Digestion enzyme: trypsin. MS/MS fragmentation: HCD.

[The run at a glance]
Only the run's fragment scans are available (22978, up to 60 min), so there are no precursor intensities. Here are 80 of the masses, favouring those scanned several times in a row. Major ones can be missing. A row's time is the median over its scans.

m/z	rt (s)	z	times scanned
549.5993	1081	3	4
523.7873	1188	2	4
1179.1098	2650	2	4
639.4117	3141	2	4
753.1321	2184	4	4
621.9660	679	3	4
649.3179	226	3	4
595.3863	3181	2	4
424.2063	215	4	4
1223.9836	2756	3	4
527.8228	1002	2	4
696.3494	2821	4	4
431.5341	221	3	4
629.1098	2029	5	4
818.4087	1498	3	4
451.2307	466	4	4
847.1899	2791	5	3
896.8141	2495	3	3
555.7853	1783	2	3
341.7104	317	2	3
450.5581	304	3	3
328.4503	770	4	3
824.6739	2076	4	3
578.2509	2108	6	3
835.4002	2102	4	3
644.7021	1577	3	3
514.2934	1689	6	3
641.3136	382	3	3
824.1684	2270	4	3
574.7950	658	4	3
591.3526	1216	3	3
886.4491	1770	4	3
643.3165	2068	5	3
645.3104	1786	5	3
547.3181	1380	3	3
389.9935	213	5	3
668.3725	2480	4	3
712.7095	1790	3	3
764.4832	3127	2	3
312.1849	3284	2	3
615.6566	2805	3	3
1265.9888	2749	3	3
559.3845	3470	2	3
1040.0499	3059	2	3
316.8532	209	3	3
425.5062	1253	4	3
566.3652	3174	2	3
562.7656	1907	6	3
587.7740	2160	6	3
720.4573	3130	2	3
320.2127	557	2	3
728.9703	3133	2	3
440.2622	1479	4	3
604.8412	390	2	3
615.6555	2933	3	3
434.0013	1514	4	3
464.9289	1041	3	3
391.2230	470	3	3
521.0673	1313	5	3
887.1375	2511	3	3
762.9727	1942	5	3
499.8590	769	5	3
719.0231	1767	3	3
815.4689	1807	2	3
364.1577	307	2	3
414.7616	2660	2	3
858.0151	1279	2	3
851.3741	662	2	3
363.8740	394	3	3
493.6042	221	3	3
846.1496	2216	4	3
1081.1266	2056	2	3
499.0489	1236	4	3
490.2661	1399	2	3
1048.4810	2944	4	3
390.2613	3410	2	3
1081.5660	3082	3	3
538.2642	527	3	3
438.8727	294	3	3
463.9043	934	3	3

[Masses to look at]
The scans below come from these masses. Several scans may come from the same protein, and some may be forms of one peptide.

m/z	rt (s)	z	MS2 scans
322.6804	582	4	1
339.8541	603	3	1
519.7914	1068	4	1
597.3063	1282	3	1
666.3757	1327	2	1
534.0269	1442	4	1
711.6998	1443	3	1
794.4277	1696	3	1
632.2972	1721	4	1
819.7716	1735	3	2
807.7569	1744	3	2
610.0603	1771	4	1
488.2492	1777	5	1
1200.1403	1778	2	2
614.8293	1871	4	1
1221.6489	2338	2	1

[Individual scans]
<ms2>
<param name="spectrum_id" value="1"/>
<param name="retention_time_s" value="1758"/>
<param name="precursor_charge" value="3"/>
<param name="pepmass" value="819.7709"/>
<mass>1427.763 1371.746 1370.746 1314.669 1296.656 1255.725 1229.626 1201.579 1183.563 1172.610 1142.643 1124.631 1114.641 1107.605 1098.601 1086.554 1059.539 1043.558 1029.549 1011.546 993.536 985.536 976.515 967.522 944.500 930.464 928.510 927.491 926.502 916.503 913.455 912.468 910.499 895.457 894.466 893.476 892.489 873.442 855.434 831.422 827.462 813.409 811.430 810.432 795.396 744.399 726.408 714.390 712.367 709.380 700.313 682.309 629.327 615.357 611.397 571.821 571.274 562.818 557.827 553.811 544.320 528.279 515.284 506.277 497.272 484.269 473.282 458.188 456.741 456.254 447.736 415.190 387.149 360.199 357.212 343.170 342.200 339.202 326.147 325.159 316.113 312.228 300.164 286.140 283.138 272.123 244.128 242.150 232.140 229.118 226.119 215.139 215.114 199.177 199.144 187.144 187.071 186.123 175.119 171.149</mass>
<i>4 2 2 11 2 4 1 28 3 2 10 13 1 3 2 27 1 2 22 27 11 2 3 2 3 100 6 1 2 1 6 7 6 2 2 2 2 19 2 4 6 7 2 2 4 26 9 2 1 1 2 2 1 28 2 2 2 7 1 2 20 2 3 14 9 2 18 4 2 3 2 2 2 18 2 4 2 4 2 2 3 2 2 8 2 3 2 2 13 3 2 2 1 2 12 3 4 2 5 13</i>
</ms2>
Peaks accounted for: y(1) (175.119) | y(2) (232.140) | y(3) (360.199) | y(4) (473.282) | y(5) (544.320) | y(6) (615.357) | y(7) (744.399) | y(8) (873.442) | y(9) (930.464) | y(11) (1086.554) | y(12) (1201.579) | y(13) (1314.669) | b(2) (199.144) | b(3) (312.228) | b(12) (1371.746) | y(2)-NH3 (215.114) | y(3)-NH3 (343.170) | y(4)-NH3 (456.254) | y(8)-H2O (855.434) | y(12)-H2O (1183.563) | y(13)-H2O (1296.656) | b(7)-H2O (810.432) | b(8)-NH3 (912.468) | b(8)-NH3(2+) (456.741) | a(2) (171.149) | int GE (187.071) | int TI-CO (187.144) | int TI (215.139) | int ID (229.118) | int IQ (242.150) | int DGV (272.123) | int IDG (286.140) | int GEE (316.113) | int IID (342.200) | int GEEA (387.149)
Candidate: VVINK(+58.01)DTTTIIDGVGEEAAIQGR
ID confidence: 0.35

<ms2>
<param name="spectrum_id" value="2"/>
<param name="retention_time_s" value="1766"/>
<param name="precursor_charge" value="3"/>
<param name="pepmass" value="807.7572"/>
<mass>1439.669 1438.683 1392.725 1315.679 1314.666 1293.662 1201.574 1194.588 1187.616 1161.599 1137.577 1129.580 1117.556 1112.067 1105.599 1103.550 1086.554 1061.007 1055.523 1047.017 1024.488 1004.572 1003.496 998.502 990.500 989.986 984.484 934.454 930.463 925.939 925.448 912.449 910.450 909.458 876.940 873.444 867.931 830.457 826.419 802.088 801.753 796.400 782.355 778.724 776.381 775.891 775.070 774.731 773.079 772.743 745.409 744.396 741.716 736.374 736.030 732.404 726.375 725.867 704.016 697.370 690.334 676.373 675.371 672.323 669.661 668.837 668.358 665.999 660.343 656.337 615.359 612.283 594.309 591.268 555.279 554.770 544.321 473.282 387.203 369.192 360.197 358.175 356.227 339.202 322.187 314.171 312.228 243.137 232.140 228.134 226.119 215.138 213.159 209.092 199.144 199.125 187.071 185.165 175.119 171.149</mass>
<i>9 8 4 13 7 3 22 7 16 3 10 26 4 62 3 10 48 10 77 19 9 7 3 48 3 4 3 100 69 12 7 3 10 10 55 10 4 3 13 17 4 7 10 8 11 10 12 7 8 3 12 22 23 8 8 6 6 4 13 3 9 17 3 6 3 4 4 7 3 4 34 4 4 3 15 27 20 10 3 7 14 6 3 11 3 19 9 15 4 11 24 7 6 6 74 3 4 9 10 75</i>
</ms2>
Peaks accounted for: y(1) (175.119) | y(2) (232.140) | y(3) (360.197) | y(4) (473.282) | y(5) (544.321) | y(6) (615.359) | y(7) (744.396) | y(8) (873.444) | y(9) (930.463) | y(11) (1086.554) | y(12)(2+) (612.283) | y(15)(2+) (775.891) | y(16)(2+) (826.419) | y(17)(2+) (876.940) | y(18)(2+) (934.454) | y(19)(2+) (998.502) | y(20)(2+) (1055.523) | y(20)(3+) (704.016) | y(21)(2+) (1112.067) | y(21)(3+) (741.716) | y(22)(2+) (1161.599) | y(22)(3+) (774.731) | b(2) (199.144) | b(3) (312.228) | b(12)(2+) (668.358) | b(13) (1392.725) | y(9)-H2O (912.449) | y(17)-H2O(2+) (867.931) | y(18)-H2O(2+) (925.448) | y(18)-NH3(2+) (925.939) | y(19)-NH3(2+) (989.986) | y(20)-NH3(2+) (1047.017) | y(21)-NH3(2+) (1103.550) | a(2) (171.149) | prec-H2O(3+) (801.753) | prec-NH3(3+) (802.088) | int VI-CO (185.165) | int GE (187.071) | int VI (213.159) | int TI (215.138) | int IN (228.134) | int INK (356.227) | y(22)(3+)+i (775.070)
Candidate: VVINKDTTTIIDGVGEEAAIQGR plus a sodium ion in place of a proton (+21.982 Da), site not determined
ID confidence: 0.90

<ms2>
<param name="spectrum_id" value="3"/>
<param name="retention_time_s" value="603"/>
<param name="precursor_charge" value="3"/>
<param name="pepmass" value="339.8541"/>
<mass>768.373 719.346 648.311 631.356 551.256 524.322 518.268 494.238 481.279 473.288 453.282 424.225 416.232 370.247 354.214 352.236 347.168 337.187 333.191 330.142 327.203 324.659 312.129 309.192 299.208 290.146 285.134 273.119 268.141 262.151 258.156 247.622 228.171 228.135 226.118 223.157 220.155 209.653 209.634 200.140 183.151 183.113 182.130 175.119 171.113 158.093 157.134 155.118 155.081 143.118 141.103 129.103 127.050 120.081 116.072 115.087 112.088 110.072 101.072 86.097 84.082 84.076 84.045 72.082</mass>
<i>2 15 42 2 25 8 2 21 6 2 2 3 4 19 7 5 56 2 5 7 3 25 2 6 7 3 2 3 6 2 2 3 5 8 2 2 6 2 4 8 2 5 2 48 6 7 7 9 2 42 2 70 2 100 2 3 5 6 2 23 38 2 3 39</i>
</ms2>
Peaks accounted for: y(1) (175.119) | y(2) (290.146) | y(3) (347.168) | y(4) (494.238) | y(4)(2+) (247.622) | y(5) (551.256) | y(6) (648.311) | y(6)(2+) (324.659) | y(7) (719.346) | y(8)(2+) (424.225) | b(2) (171.113) | b(3) (299.208) | b(4) (370.247) | b(6) (524.322) | y(1)-NH3 (158.093) | y(2)-NH3 (273.119) | y(3)-NH3 (330.142) | b(3)-H2O(2+) (141.103) | b(4)-H2O (352.236) | a(2) (143.118) | int PG (155.081) | int KA (200.140) | int APG (226.118) | int VK (228.171) | int KAPG (354.214) | Imm-V (72.082) | Imm-K-NH3 (84.082) | Imm-R-NH3 (112.088) | Imm-F (120.081)
Candidate: AVKAPGFGDR
ID confidence: 0.99

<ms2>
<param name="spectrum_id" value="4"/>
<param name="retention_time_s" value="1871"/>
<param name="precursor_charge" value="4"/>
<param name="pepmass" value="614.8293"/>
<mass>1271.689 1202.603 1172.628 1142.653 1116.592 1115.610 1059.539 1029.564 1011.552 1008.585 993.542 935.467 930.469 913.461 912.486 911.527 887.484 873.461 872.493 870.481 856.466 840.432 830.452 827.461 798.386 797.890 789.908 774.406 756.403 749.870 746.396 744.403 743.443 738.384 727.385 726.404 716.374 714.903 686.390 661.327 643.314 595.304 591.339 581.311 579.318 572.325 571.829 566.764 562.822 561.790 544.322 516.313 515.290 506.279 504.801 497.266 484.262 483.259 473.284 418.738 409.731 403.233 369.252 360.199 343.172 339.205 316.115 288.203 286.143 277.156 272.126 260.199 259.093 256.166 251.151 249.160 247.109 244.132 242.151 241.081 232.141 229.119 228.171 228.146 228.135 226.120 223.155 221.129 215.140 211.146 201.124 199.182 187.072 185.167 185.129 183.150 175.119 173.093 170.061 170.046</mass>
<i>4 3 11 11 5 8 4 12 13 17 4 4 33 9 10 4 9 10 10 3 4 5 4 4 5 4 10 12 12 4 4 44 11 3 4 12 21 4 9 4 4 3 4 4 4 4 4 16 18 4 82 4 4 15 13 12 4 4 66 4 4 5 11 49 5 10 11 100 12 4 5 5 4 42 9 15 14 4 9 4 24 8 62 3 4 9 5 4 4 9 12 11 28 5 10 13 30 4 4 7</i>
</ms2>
Relative to scan 2, this peptide measures about 35.04 Da heavier. Shared peaks include scan 2's y(1), y(2), y(3), y(4), y(5), y(7) and y(9).
Peaks accounted for: y(1) (175.119) | y(2) (232.141) | y(3) (360.199) | y(4) (473.284) | y(5) (544.322) | y(7) (744.403) | y(9) (930.469) | b(2) (256.166) | b(3) (369.252) | b(6) (726.404) | b(7) (827.461) | b(9) (1029.564) | b(9)(2+) (515.290) | b(10) (1142.653) | b(10)(2+) (571.829) | y(3)-NH3 (343.172) | y(7)-NH3 (727.385) | y(15)-NH3(2+) (756.403) | b(9)-H2O (1011.552) | b(9)-H2O(2+) (506.279) | b(10)-H2O(2+) (562.822) | b(17)-H2O(2+) (912.486) | a(2) (228.171) | int AI (185.129) | int GE (187.072) | int ID-CO (201.124) | int TI (215.140) | int IN (228.135) | int ID (229.119) | int EE-H2O (241.081) | int IQ (242.151) | int KD (244.132) | int EE (259.093) | int DGV (272.126) | int IDG (286.143) | int GEE (316.115)
Candidate: (+57.02)-VVINKDTTTIIDGVGEEAAIQGR
ID confidence: 0.70

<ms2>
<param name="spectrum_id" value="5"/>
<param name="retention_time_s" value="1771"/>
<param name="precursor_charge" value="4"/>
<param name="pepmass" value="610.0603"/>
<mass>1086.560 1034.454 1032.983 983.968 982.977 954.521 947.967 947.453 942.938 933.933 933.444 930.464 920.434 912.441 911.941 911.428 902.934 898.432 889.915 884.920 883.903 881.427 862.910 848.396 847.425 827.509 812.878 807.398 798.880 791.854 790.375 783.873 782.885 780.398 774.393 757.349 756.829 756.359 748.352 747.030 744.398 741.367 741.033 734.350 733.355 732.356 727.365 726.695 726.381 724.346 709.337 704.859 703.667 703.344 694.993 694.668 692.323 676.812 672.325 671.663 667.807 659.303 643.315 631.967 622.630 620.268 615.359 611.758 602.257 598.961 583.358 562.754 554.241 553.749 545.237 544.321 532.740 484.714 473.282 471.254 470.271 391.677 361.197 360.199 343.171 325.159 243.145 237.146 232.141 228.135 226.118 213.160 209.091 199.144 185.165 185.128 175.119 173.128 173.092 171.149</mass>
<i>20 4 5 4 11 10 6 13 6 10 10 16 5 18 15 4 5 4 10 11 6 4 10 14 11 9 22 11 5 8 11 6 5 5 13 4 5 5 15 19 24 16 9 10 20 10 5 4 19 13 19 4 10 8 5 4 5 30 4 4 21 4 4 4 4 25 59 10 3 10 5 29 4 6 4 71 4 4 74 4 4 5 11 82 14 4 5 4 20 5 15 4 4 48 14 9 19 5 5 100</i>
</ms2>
Relative to scan 2, the neutral mass is about 15.96 Da heavier. Recurring here: that scan's y(2), y(3), y(4), y(5), y(6), y(7), y(9) and y(11). Shifted by that mass, divided by the ion's charge: that scan's y(12)(2+) to 620.268, y(15)(2+) to 783.873, y(17)(2+) to 884.920, y(20)(3+) to 709.337, y(21)(3+) to 747.030.
Peaks accounted for: y(1) (175.119) | y(2) (232.141) | y(3) (360.199) | y(4) (473.282) | y(4)(2+) (237.146) | y(5) (544.321) | y(6) (615.359) | y(7) (744.398) | y(9) (930.464) | y(11) (1086.560) | y(12)(2+) (620.268) | y(13)(2+) (676.812) | y(14)(2+) (733.355) | y(15)(2+) (783.873) | y(17)(2+) (884.920) | y(20)(3+) (709.337) | y(21)(3+) (747.030) | b(2) (199.144) | b(13)(2+) (704.859) | b(15)(2+) (782.885) | b(16)(2+) (847.425) | b(17)(2+) (911.941) | b(18)(2+) (947.453) | b(19)(2+) (982.977) | y(3)-NH3 (343.171) | y(7)-H2O (726.381) | y(7)-NH3 (727.365) | y(9)-H2O (912.441) | y(12)-NH3(2+) (611.758) | y(13)-H2O(2+) (667.807) | y(14)-H2O(2+) (724.346) | y(18)-H2O(2+) (933.444) | y(18)-NH3(2+) (933.933) | b(9)-H2O (954.521) | b(15)-NH3(2+) (774.393) | b(17)-H2O(2+) (902.934) | a(2) (171.149) | int AI (185.128) | int VI-CO (185.165) | int VI (213.160) | int IN (228.135) | int NK (243.145) | int INKD (471.254)
Candidate: VVINKDTTTIIDGVGEEAAIQGR plus a calcium ion in place of two protons (+37.947 Da), site not determined
ID confidence: 0.90

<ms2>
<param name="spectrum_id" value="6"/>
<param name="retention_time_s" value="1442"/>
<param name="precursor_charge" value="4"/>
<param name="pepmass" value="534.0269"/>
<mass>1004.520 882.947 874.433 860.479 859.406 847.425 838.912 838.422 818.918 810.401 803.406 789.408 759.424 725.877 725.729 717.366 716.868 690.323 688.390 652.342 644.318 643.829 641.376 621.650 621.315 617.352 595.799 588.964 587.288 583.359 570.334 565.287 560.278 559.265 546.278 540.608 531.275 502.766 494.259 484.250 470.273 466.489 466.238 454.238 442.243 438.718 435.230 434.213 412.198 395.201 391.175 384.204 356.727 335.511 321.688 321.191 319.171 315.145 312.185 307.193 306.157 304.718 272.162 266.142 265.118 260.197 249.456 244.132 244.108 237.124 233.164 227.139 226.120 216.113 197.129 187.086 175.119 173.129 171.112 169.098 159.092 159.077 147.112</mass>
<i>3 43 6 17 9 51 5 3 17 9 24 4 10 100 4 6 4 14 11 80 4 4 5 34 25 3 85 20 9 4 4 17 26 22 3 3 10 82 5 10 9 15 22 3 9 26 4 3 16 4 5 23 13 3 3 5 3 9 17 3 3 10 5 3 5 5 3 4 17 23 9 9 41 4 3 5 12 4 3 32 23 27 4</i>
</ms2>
Peaks accounted for: y(1) (175.119) | y(3) (319.171) | y(8) (789.408) | y(8)(2+) (395.201) | y(9)(2+) (438.718) | y(10) (1004.520) | y(10)(2+) (502.766) | y(10)(3+) (335.511) | y(11)(2+) (560.278) | y(12)(2+) (595.799) | y(13)(2+) (652.342) | y(13)(3+) (435.230) | y(14)(2+) (725.877) | y(14)(3+) (484.250) | y(15)(2+) (818.918) | y(15)(3+) (546.278) | y(16)(2+) (847.425) | y(16)(3+) (565.287) | y(17)(2+) (882.947) | y(17)(3+) (588.964) | y(18)(3+) (621.315) | y(18)(4+) (466.238) | b(2) (159.077) | b(3) (272.162) | y(5)-NH3 (587.288) | y(6)-NH3 (644.318) | y(9)-NH3 (859.406) | y(10)-NH3(2+) (494.259) | y(13)-NH3(2+) (643.829) | y(14)-H2O(2+) (716.868) | y(14)-NH3(2+) (717.366) | y(15)-NH3(2+) (810.401) | y(16)-H2O(2+) (838.422) | y(16)-NH3(2+) (838.912) | y(17)-NH3(2+) (874.433) | int PA (169.098) | int GW-CO (216.113) | int PAG (226.120) | int GW (244.108) | int AGW (315.145) | int GWF (391.175) | int PAGW (412.198) | int PAGWF (559.265) | Imm-W (159.092) | y(18)(4+)+i (466.489) | y(18)(3+)+i (621.650)
Candidate: SALPAGWFIADKSGAGERGSR
ID confidence: 0.99
Likely interfering peptide: RGIDKAVTAAVEELK, 3+, precursor 533.97. Ions: y(1) (147.112) | y(2) (260.197) | b(4) (442.243) | b(5) (570.334) | y(5) (617.352) | b(6) (641.376) | y(6) (688.390) | y(7) (759.424)

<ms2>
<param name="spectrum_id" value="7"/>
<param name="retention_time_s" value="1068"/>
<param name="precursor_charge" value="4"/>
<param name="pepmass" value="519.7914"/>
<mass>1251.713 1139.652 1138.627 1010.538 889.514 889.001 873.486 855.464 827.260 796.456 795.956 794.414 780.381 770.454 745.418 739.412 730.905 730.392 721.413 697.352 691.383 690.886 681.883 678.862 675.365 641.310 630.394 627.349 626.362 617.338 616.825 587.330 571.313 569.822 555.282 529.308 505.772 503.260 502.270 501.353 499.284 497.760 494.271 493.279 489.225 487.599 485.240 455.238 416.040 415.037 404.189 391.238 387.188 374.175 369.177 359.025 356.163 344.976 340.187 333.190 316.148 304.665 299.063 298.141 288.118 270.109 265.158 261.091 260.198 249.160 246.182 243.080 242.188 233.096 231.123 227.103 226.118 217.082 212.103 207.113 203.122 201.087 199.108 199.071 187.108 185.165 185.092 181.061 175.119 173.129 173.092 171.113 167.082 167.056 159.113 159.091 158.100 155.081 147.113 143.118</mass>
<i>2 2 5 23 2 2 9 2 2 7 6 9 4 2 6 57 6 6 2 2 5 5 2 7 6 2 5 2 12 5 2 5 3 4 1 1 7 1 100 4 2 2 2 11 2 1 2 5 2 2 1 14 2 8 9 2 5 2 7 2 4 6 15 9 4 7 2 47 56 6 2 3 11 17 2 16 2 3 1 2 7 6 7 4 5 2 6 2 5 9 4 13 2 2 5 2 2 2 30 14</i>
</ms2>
Peaks accounted for: y(1) (147.113) | y(2) (246.182) | y(4) (501.353) | y(5) (630.394) | y(6) (745.418) | y(7) (873.486) | y(8) (1010.538) | y(8)(2+) (505.772) | y(9) (1138.627) | y(9)(2+) (569.822) | y(10) (1251.713) | y(10)(2+) (626.362) | y(11)(2+) (690.886) | y(12)(2+) (739.412) | y(12)(3+) (493.279) | y(13)(2+) (795.956) | y(15)(2+) (889.001) | b(2) (171.113) | b(4) (387.188) | y(7)-H2O (855.464) | y(11)-H2O(2+) (681.883) | y(12)-NH3(2+) (730.905) | b(4)-H2O (369.177) | a(2) (143.118) | int AES-H2O (270.109) | int AES (288.118) | int ESV-H2O (298.141) | int ESV (316.148) | int IPE (340.187) | y(11)(2+)+i (691.383) | y(13)(2+)+i (796.456)
Candidate: VAESVIPEIKHQDEVRVK
ID confidence: 0.99

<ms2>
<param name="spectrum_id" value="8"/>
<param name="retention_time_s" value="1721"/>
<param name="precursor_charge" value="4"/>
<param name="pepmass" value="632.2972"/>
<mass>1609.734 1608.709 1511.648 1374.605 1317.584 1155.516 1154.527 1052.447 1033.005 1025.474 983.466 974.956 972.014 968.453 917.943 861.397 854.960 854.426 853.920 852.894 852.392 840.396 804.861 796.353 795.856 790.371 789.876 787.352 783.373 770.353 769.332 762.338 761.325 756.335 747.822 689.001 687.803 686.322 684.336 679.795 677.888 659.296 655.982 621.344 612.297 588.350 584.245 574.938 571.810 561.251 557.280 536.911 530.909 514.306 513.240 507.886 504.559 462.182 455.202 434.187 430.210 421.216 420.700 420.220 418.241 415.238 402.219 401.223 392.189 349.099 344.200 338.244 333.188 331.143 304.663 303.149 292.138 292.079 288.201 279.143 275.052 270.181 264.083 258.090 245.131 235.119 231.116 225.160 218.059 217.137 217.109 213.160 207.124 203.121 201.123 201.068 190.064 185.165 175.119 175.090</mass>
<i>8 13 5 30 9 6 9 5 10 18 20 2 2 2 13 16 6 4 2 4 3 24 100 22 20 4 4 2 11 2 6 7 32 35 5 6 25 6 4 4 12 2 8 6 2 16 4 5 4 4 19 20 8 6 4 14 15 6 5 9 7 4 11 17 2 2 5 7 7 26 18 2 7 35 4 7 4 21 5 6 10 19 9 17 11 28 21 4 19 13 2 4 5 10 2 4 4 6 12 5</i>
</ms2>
Peaks accounted for: y(1) (175.119) | y(3) (333.188) | y(4) (420.220) | y(5) (557.280) | y(5)(2+) (279.143) | y(6) (686.322) | y(7) (783.373) | y(7)(2+) (392.189) | y(8) (840.396) | y(8)(2+) (420.700) | y(9) (968.453) | y(10) (1025.474) | y(10)(2+) (513.240) | y(11) (1154.527) | y(12) (1317.584) | y(12)(2+) (659.296) | y(13) (1374.605) | y(13)(2+) (687.803) | y(14) (1511.648) | y(14)(2+) (756.335) | y(14)(3+) (504.559) | y(15) (1608.709) | y(15)(2+) (804.861) | y(15)(3+) (536.911) | y(16)(2+) (861.397) | y(17)(2+) (917.943) | y(17)(3+) (612.297) | y(18)(2+) (983.466) | y(18)(3+) (655.982) | y(19)(2+) (1033.005) | y(19)(3+) (689.001) | b(2) (292.079) | b(3) (349.099) | b(4) (462.182) | b(5) (561.251) | y(14)-NH3(2+) (747.822) | y(15)-H2O(2+) (795.856) | y(15)-NH3(2+) (796.353) | y(16)-H2O(2+) (852.392) | y(16)-NH3(2+) (852.894) | y(18)-NH3(2+) (974.956) | a(2) (264.083) | a(4) (434.187) | int LV-CO (185.165) | int C(+57.02)G-CO (190.064) | int VM-CO (203.121) | int PH-CO (207.124) | int LV (213.160) | int ML-CO (217.137) | int C(+57.02)G (218.059) | int VM (231.116) | int PH (235.119) | int ML (245.131) | int GLV (270.181) | int PHG (292.138) | int C(+57.02)GL (331.143) | int LVM (344.200) | int GLVM (401.223) | int C(+57.02)GLV (430.210) | int PHGY (455.202) | int PHGYE (584.245)
Candidate: MC(+57.02)GLVMLLPHGYEGQGPEHSSAR
ID confidence: 0.99

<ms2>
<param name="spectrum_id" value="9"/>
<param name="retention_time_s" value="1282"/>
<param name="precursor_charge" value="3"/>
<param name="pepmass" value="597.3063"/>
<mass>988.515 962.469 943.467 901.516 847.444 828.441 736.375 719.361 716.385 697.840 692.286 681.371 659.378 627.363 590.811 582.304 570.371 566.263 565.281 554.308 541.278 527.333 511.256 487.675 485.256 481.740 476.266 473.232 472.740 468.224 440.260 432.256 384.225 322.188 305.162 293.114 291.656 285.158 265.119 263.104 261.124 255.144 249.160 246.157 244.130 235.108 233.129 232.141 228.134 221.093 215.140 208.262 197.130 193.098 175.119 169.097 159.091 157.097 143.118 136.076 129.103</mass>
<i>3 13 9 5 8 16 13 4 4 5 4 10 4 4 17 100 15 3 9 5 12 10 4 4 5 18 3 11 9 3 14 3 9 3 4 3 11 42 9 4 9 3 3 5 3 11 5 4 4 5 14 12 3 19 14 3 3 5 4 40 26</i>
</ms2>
Peaks accounted for: y(1) (175.119) | y(2) (322.188) | y(3) (485.256) | y(4) (582.304) | y(4)(2+) (291.656) | y(5) (681.371) | y(6) (828.441) | y(7) (943.467) | b(2) (221.093) | b(4) (476.266) | b(7) (847.444) | b(8) (962.469) | b(8)(2+) (481.740) | y(2)-NH3 (305.162) | y(3)-NH3 (468.224) | y(4)-NH3 (565.281) | b(8)-NH3(2+) (473.232) | a(2) (193.098) | int VP (197.130) | int PY-CO (233.129) | int DF-CO (235.108) | int KD (244.130) | int PY (261.124) | int DF (263.104) | Imm-Y (136.076)
Candidate: GYVRENKDFVPYFR
ID confidence: 0.99

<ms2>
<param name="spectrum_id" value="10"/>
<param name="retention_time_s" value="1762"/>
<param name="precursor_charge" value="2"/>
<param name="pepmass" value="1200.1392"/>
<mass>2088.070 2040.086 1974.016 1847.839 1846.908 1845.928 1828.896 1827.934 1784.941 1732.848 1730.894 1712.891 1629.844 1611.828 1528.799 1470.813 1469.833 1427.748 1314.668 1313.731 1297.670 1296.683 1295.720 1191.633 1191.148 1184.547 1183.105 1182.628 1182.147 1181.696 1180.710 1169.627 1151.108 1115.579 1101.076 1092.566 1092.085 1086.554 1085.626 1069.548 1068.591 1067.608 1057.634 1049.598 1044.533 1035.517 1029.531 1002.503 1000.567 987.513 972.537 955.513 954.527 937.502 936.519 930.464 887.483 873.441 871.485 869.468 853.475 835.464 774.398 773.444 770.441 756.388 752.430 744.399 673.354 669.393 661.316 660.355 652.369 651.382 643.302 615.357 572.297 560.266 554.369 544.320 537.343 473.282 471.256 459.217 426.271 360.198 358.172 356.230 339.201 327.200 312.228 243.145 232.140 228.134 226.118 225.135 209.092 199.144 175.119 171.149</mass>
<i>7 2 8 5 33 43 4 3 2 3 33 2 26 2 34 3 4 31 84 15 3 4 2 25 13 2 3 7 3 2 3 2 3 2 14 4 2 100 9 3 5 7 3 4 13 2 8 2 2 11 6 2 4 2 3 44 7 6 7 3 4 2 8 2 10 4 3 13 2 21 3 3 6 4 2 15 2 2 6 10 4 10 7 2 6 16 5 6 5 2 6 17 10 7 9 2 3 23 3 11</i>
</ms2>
Relative to scan 2, this peptide measures about 21.99 Da lighter. The peaks in common include that scan's y(3), y(4), y(5), y(6), y(7), y(8), y(9) and y(11). Moved by the same mass, divided by the ion's charge: scan 2's y(19)(2+) to 987.513, y(20)(2+) to 1044.533, y(21)(2+) to 1101.076.
Peaks accounted for: y(1) (175.119) | y(2) (232.140) | y(3) (360.198) | y(4) (473.282) | y(5) (544.320) | y(6) (615.357) | y(7) (744.399) | y(8) (873.441) | y(9) (930.464) | y(10) (1029.531) | y(11) (1086.554) | y(13) (1314.668) | y(14) (1427.748) | y(15) (1528.799) | y(16) (1629.844) | y(17) (1730.894) | y(18) (1845.928) | y(19) (1974.016) | y(19)(2+) (987.513) | y(20) (2088.070) | y(20)(2+) (1044.533) | y(21)(2+) (1101.076) | b(2) (199.144) | b(3) (312.228) | b(4) (426.271) | b(5) (554.369) | b(6) (669.393) | b(7) (770.441) | b(8) (871.485) | b(9) (972.537) | b(10) (1085.626) | b(12) (1313.731) | b(14) (1469.833) | b(17) (1784.941) | b(20) (2040.086) | y(12)-NH3 (1184.547) | y(15)-NH3(2+) (756.388) | y(16)-H2O (1611.828) | y(17)-H2O (1712.891) | y(18)-NH3 (1828.896) | y(20)-H2O(2+) (1035.517) | y(21)-NH3(2+) (1092.566) | b(5)-NH3 (537.343) | b(6)-H2O (651.382) | b(6)-NH3 (652.369) | b(7)-H2O (752.430) | b(8)-H2O (853.475) | b(9)-H2O (954.527) | b(9)-NH3 (955.513) | b(10)-H2O (1067.608) | b(10)-NH3 (1068.591) | b(12)-H2O (1295.720) | a(2) (171.149) | prec-H2O(2+) (1191.148) | prec-NH3(2+) (1191.633) | int IN (228.134) | int NK (243.145) | int VIN (327.200) | int INK (356.230) | int NKD (358.172) | int NKDT (459.217) | int INKD (471.256)
Candidate: VVINKDTTTIIDGVGEEAAIQGR
ID confidence: 0.99

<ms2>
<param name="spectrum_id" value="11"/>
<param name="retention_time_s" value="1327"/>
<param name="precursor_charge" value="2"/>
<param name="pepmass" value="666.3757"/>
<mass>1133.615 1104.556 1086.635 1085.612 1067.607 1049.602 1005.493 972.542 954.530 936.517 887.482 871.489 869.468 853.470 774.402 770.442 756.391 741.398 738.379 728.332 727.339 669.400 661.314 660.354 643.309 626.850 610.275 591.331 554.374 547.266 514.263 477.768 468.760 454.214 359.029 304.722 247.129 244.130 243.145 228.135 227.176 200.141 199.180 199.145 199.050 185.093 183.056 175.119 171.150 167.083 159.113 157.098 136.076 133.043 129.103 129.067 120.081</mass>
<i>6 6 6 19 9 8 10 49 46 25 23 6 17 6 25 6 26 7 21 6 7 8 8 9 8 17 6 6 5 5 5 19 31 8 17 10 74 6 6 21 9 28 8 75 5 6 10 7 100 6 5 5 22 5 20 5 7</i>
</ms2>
Against scan 10, this peptide measures about 1067.53 Da lighter. Shared peaks include that scan's b(2), b(5), b(6), b(7), b(8), b(9) and b(10).
Peaks accounted for: y(2) (247.129) | y(10) (1133.615) | b(2) (199.145) | b(5) (554.374) | b(6) (669.400) | b(7) (770.442) | b(8) (871.489) | b(9) (972.542) | b(10) (1085.612) | b(8)-H2O (853.470) | b(9)-H2O (954.530) | b(9)-H2O(2+) (477.768) | b(10)-H2O (1067.607) | a(2) (171.150) | int II-CO (199.180) | int IN-CO (200.141) | int II (227.176) | int IN (228.135) | int NK (243.145) | int KD (244.130)
Candidate: VVINKDTTTIID
ID confidence: 0.99

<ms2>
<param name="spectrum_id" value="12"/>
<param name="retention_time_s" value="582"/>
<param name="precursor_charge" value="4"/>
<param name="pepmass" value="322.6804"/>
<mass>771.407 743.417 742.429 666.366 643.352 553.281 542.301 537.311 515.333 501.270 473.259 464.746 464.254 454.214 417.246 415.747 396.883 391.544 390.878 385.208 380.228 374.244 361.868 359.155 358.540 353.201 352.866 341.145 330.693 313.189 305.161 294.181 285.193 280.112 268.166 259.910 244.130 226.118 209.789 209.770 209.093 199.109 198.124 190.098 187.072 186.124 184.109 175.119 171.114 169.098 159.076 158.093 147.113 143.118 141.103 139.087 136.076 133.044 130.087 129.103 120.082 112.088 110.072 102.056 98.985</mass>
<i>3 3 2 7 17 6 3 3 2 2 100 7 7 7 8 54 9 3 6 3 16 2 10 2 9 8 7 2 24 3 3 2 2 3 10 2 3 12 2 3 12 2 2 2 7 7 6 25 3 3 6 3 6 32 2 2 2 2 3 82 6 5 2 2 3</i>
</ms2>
Peaks accounted for: y(1) (175.119) | y(3) (417.246) | y(5)(2+) (330.693) | y(6)(2+) (380.228) | y(7)(2+) (415.747) | y(8)(2+) (473.259) | y(9)(2+) (537.311) | y(9)(3+) (358.540) | y(10)(3+) (396.883) | y(1)-NH3 (158.093) | y(5)-NH3 (643.352) | y(6)-NH3 (742.429) | y(8)-H2O(2+) (464.254) | y(8)-NH3(2+) (464.746) | int AV-CO (143.118) | int DA-CO (159.076) | int AV (171.114) | int DA (187.072) | int DK (244.130) | int DKD (359.155) | Imm-E (102.056) | Imm-R-NH3 (112.088)
Candidate: VDKDAVSRLER
ID confidence: 0.99

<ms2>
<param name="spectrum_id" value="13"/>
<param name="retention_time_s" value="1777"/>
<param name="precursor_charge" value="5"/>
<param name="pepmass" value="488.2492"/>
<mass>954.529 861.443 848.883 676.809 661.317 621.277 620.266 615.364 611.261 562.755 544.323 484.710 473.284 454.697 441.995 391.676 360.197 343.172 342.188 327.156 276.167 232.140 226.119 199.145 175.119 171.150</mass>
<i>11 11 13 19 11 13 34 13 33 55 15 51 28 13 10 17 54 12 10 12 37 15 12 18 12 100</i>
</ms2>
The same neutral mass as scan 5, at another charge and at about the same time. A modification may sit on another residue here, which would move the fragments between the two sites. Shared peaks include scan 5's y(1), y(2), y(3), y(4), y(5), y(6), y(12)(2+) and y(13)(2+).
Peaks accounted for: y(1) (175.119) | y(2) (232.140) | y(3) (360.197) | y(4) (473.284) | y(5) (544.323) | y(6) (615.364) | y(7)(2+) (391.676) | y(9)(2+) (484.710) | y(11)(2+) (562.755) | y(12)(2+) (620.266) | y(13)(2+) (676.809) | b(2) (199.145) | y(3)-H2O (342.188) | y(3)-NH3 (343.172) | y(12)-H2O(2+) (611.261) | b(9)-H2O (954.529) | a(2) (171.150)
Candidate: VVINKDTTTIIDGVGEEAAIQGR, carrying a calcium ion in place of two protons (+37.947 Da) at an undetermined site
ID confidence: 0.90

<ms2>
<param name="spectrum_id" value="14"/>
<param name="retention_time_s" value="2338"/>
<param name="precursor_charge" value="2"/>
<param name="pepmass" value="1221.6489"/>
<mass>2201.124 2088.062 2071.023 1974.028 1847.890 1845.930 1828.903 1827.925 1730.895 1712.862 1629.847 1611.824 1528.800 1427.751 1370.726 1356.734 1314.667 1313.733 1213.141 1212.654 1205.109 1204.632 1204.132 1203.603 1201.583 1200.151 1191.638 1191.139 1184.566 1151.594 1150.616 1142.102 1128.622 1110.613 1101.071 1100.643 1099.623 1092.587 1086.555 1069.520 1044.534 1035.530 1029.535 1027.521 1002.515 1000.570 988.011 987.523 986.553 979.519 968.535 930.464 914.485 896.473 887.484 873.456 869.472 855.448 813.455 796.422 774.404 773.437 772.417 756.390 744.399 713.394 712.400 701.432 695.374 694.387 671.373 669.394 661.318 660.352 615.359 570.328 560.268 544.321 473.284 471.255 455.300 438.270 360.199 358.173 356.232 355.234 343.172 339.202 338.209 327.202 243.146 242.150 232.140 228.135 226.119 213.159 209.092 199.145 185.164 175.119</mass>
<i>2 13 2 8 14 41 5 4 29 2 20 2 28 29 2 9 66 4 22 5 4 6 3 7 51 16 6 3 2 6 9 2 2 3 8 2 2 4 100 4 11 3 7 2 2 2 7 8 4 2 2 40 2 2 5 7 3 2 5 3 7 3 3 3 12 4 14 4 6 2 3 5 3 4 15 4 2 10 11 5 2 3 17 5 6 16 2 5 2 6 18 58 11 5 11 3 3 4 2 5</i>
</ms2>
Relative to scan 10, this peptide measures about 43.02 Da heavier. The peaks in common include that scan's y(16), y(17), y(18), y(19), y(19)(2+), y(20), y(20)(2+) and y(21)(2+). Moved by the same mass: scan 10's b(6) to 712.400, b(7) to 813.455, b(10) to 1128.622, b(12) to 1356.734, b(17) to 1827.925.
Peaks accounted for: y(1) (175.119) | y(2) (232.140) | y(3) (360.199) | y(4) (473.284) | y(5) (544.321) | y(6) (615.359) | y(7) (744.399) | y(9) (930.464) | y(10) (1029.535) | y(11) (1086.555) | y(12) (1201.583) | y(13) (1314.667) | y(14) (1427.751) | y(15) (1528.800) | y(16) (1629.847) | y(17) (1730.895) | y(18) (1845.930) | y(19) (1974.028) | y(19)(2+) (987.523) | y(20) (2088.062) | y(20)(2+) (1044.534) | y(21) (2201.124) | y(21)(2+) (1101.071) | y(22)(2+) (1150.616) | b(2) (242.150) | b(3) (355.234) | b(6) (712.400) | b(7) (813.455) | b(10) (1128.622) | b(12) (1356.734) | b(17) (1827.925) | y(3)-NH3 (343.172) | y(11)-NH3 (1069.520) | y(12)-NH3 (1184.566) | y(15)-NH3(2+) (756.390) | y(16)-H2O (1611.824) | y(18)-NH3 (1828.903) | y(20)-NH3 (2071.023) | y(20)-H2O(2+) (1035.530) | y(22)-NH3(2+) (1142.102) | b(6)-H2O (694.387) | b(6)-NH3 (695.374) | b(7)-NH3 (796.422) | b(10)-H2O (1110.613) | prec-H2O(2+) (1212.654) | prec-NH3(2+) (1213.141) | int VI-CO (185.164) | int VI (213.159) | int IN (228.135) | int NK (243.146) | int VIN (327.202) | int INK (356.232) | int NKD (358.173) | int VINK (455.300) | int INKD (471.255)
Candidate: (+43.01)-VVINKDTTTIIDGVGEEAAIQGR
ID confidence: 0.90

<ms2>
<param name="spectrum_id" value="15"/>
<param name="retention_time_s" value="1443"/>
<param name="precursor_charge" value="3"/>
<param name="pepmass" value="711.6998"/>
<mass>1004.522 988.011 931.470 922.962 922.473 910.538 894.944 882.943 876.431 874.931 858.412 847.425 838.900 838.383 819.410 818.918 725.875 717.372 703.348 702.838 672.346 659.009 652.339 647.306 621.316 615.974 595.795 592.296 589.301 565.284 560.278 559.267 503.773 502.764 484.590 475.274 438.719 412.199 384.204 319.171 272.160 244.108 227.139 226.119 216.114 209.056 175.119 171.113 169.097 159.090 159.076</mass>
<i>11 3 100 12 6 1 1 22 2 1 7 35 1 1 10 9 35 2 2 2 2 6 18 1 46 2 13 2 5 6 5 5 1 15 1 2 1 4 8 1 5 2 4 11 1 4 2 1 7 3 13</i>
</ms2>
Same neutral mass as scan 6, at another charge and at about the same time. Shared peaks include that scan's y(11)(2+), y(12)(2+), y(13)(2+), y(14)(2+), y(15)(2+), y(16)(2+), y(17)(2+) and y(18)(3+).
Peaks accounted for: y(1) (175.119) | y(3) (319.171) | y(4) (475.274) | y(9) (876.431) | y(9)(2+) (438.719) | y(10) (1004.522) | y(10)(2+) (502.764) | y(11)(2+) (560.278) | y(12)(2+) (595.795) | y(13)(2+) (652.339) | y(14)(2+) (725.875) | y(15)(2+) (818.918) | y(16)(2+) (847.425) | y(17)(2+) (882.943) | y(18)(2+) (931.470) | y(18)(3+) (621.316) | y(19)(2+) (988.011) | y(19)(3+) (659.009) | b(2) (159.076) | b(3) (272.160) | y(9)-H2O (858.412) | y(18)-H2O(2+) (922.473) | y(18)-NH3(2+) (922.962) | int PA (169.097) | int GW-CO (216.114) | int PAG (226.119) | int GW (244.108) | int PAGW (412.199) | int PAGWF (559.267) | int PAGWFI (672.346) | Imm-W (159.090)
Candidate: SALPAGWFIADKSGAGERGSR
ID confidence: 0.99

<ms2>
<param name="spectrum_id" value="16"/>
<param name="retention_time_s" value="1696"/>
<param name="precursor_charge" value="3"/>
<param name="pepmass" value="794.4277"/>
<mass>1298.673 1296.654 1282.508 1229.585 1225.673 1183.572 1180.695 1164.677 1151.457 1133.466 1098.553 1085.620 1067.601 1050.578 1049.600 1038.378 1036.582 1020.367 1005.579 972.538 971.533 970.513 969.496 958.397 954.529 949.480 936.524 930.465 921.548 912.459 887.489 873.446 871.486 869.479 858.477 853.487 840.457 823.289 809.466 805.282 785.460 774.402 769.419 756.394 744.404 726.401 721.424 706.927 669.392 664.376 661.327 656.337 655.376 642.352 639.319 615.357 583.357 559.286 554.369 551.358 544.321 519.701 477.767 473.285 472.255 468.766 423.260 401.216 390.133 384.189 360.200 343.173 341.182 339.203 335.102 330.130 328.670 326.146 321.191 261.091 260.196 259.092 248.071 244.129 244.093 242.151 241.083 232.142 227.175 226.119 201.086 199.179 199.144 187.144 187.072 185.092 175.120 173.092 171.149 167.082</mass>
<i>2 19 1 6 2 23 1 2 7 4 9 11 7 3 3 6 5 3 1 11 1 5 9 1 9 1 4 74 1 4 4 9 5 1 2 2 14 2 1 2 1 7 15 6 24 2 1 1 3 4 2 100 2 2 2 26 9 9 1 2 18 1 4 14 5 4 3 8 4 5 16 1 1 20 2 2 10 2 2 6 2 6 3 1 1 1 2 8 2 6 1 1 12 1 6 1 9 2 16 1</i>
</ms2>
Against scan 10, this peptide measures about 18.00 Da lighter. Recurring here: scan 10's y(2), y(3), y(4), y(5), y(6), y(7), y(8) and y(9). Moved by the same mass: scan 10's y(13) to 1296.654.
Peaks accounted for: y(1) (175.120) | y(2) (232.142) | y(3) (360.200) | y(4) (473.285) | y(5) (544.321) | y(6) (615.357) | y(7) (744.404) | y(8) (873.446) | y(9) (930.465) | y(12) (1183.572) | y(13) (1296.654) | b(2) (199.144) | b(5) (554.369) | b(6) (669.392) | b(8) (871.486) | b(9) (972.538) | b(10) (1085.620) | y(3)-NH3 (343.173) | y(9)-H2O (912.459) | y(19)-H2O(2+) (969.496) | b(8)-H2O (853.487) | b(9)-H2O (954.529) | b(9)-H2O(2+) (477.767) | b(10)-H2O (1067.601) | b(11)-H2O (1180.695) | a(2) (171.149) | int EA-CO (173.092) | int GE (187.072) | int II-CO (199.179) | int EA (201.086) | int II (227.175) | int EE-H2O (241.083) | int IQ (242.151) | int KD (244.129) | int EE (259.092) | int EEA (330.130)
Candidate: VVINKDTTTIID(-18.01)GVGEEAAIQGR
ID confidence: 0.85

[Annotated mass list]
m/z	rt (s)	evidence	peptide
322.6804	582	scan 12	VDKDAVSRLER
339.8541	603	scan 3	AVKAPGFGDR
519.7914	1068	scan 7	VAESVIPEIKHQDEVRVK
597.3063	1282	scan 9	GYVRENKDFVPYFR
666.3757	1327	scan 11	VVINKDTTTIID
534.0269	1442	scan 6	SALPAGWFIADKSGAGERGSR
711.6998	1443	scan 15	SALPAGWFIADKSGAGERGSR
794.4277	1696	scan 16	VVINKDTTTIID(-18.01)GVGEEAAIQGR
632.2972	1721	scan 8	MC(+57.02)GLVMLLPHGYEGQGPEHSSAR
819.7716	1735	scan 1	VVINK(+58.01)DTTTIIDGVGEEAAIQGR (only a guess)
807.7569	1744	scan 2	VVINKDTTTIIDGVGEEAAIQGR with a sodium ion in place of a proton (+21.982 Da) (unlocalised)
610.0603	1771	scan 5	VVINKDTTTIIDGVGEEAAIQGR + a calcium ion in place of two protons (+37.947 Da) (site open)
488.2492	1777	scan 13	VVINKDTTTIIDGVGEEAAIQGR, carrying a calcium ion in place of two protons (+37.947 Da) at an undetermined site
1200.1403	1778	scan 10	VVINKDTTTIIDGVGEEAAIQGR
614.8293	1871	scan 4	(+57.02)-VVINKDTTTIIDGVGEEAAIQGR (uncertain)
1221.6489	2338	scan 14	(+43.01)-VVINKDTTTIIDGVGEEAAIQGR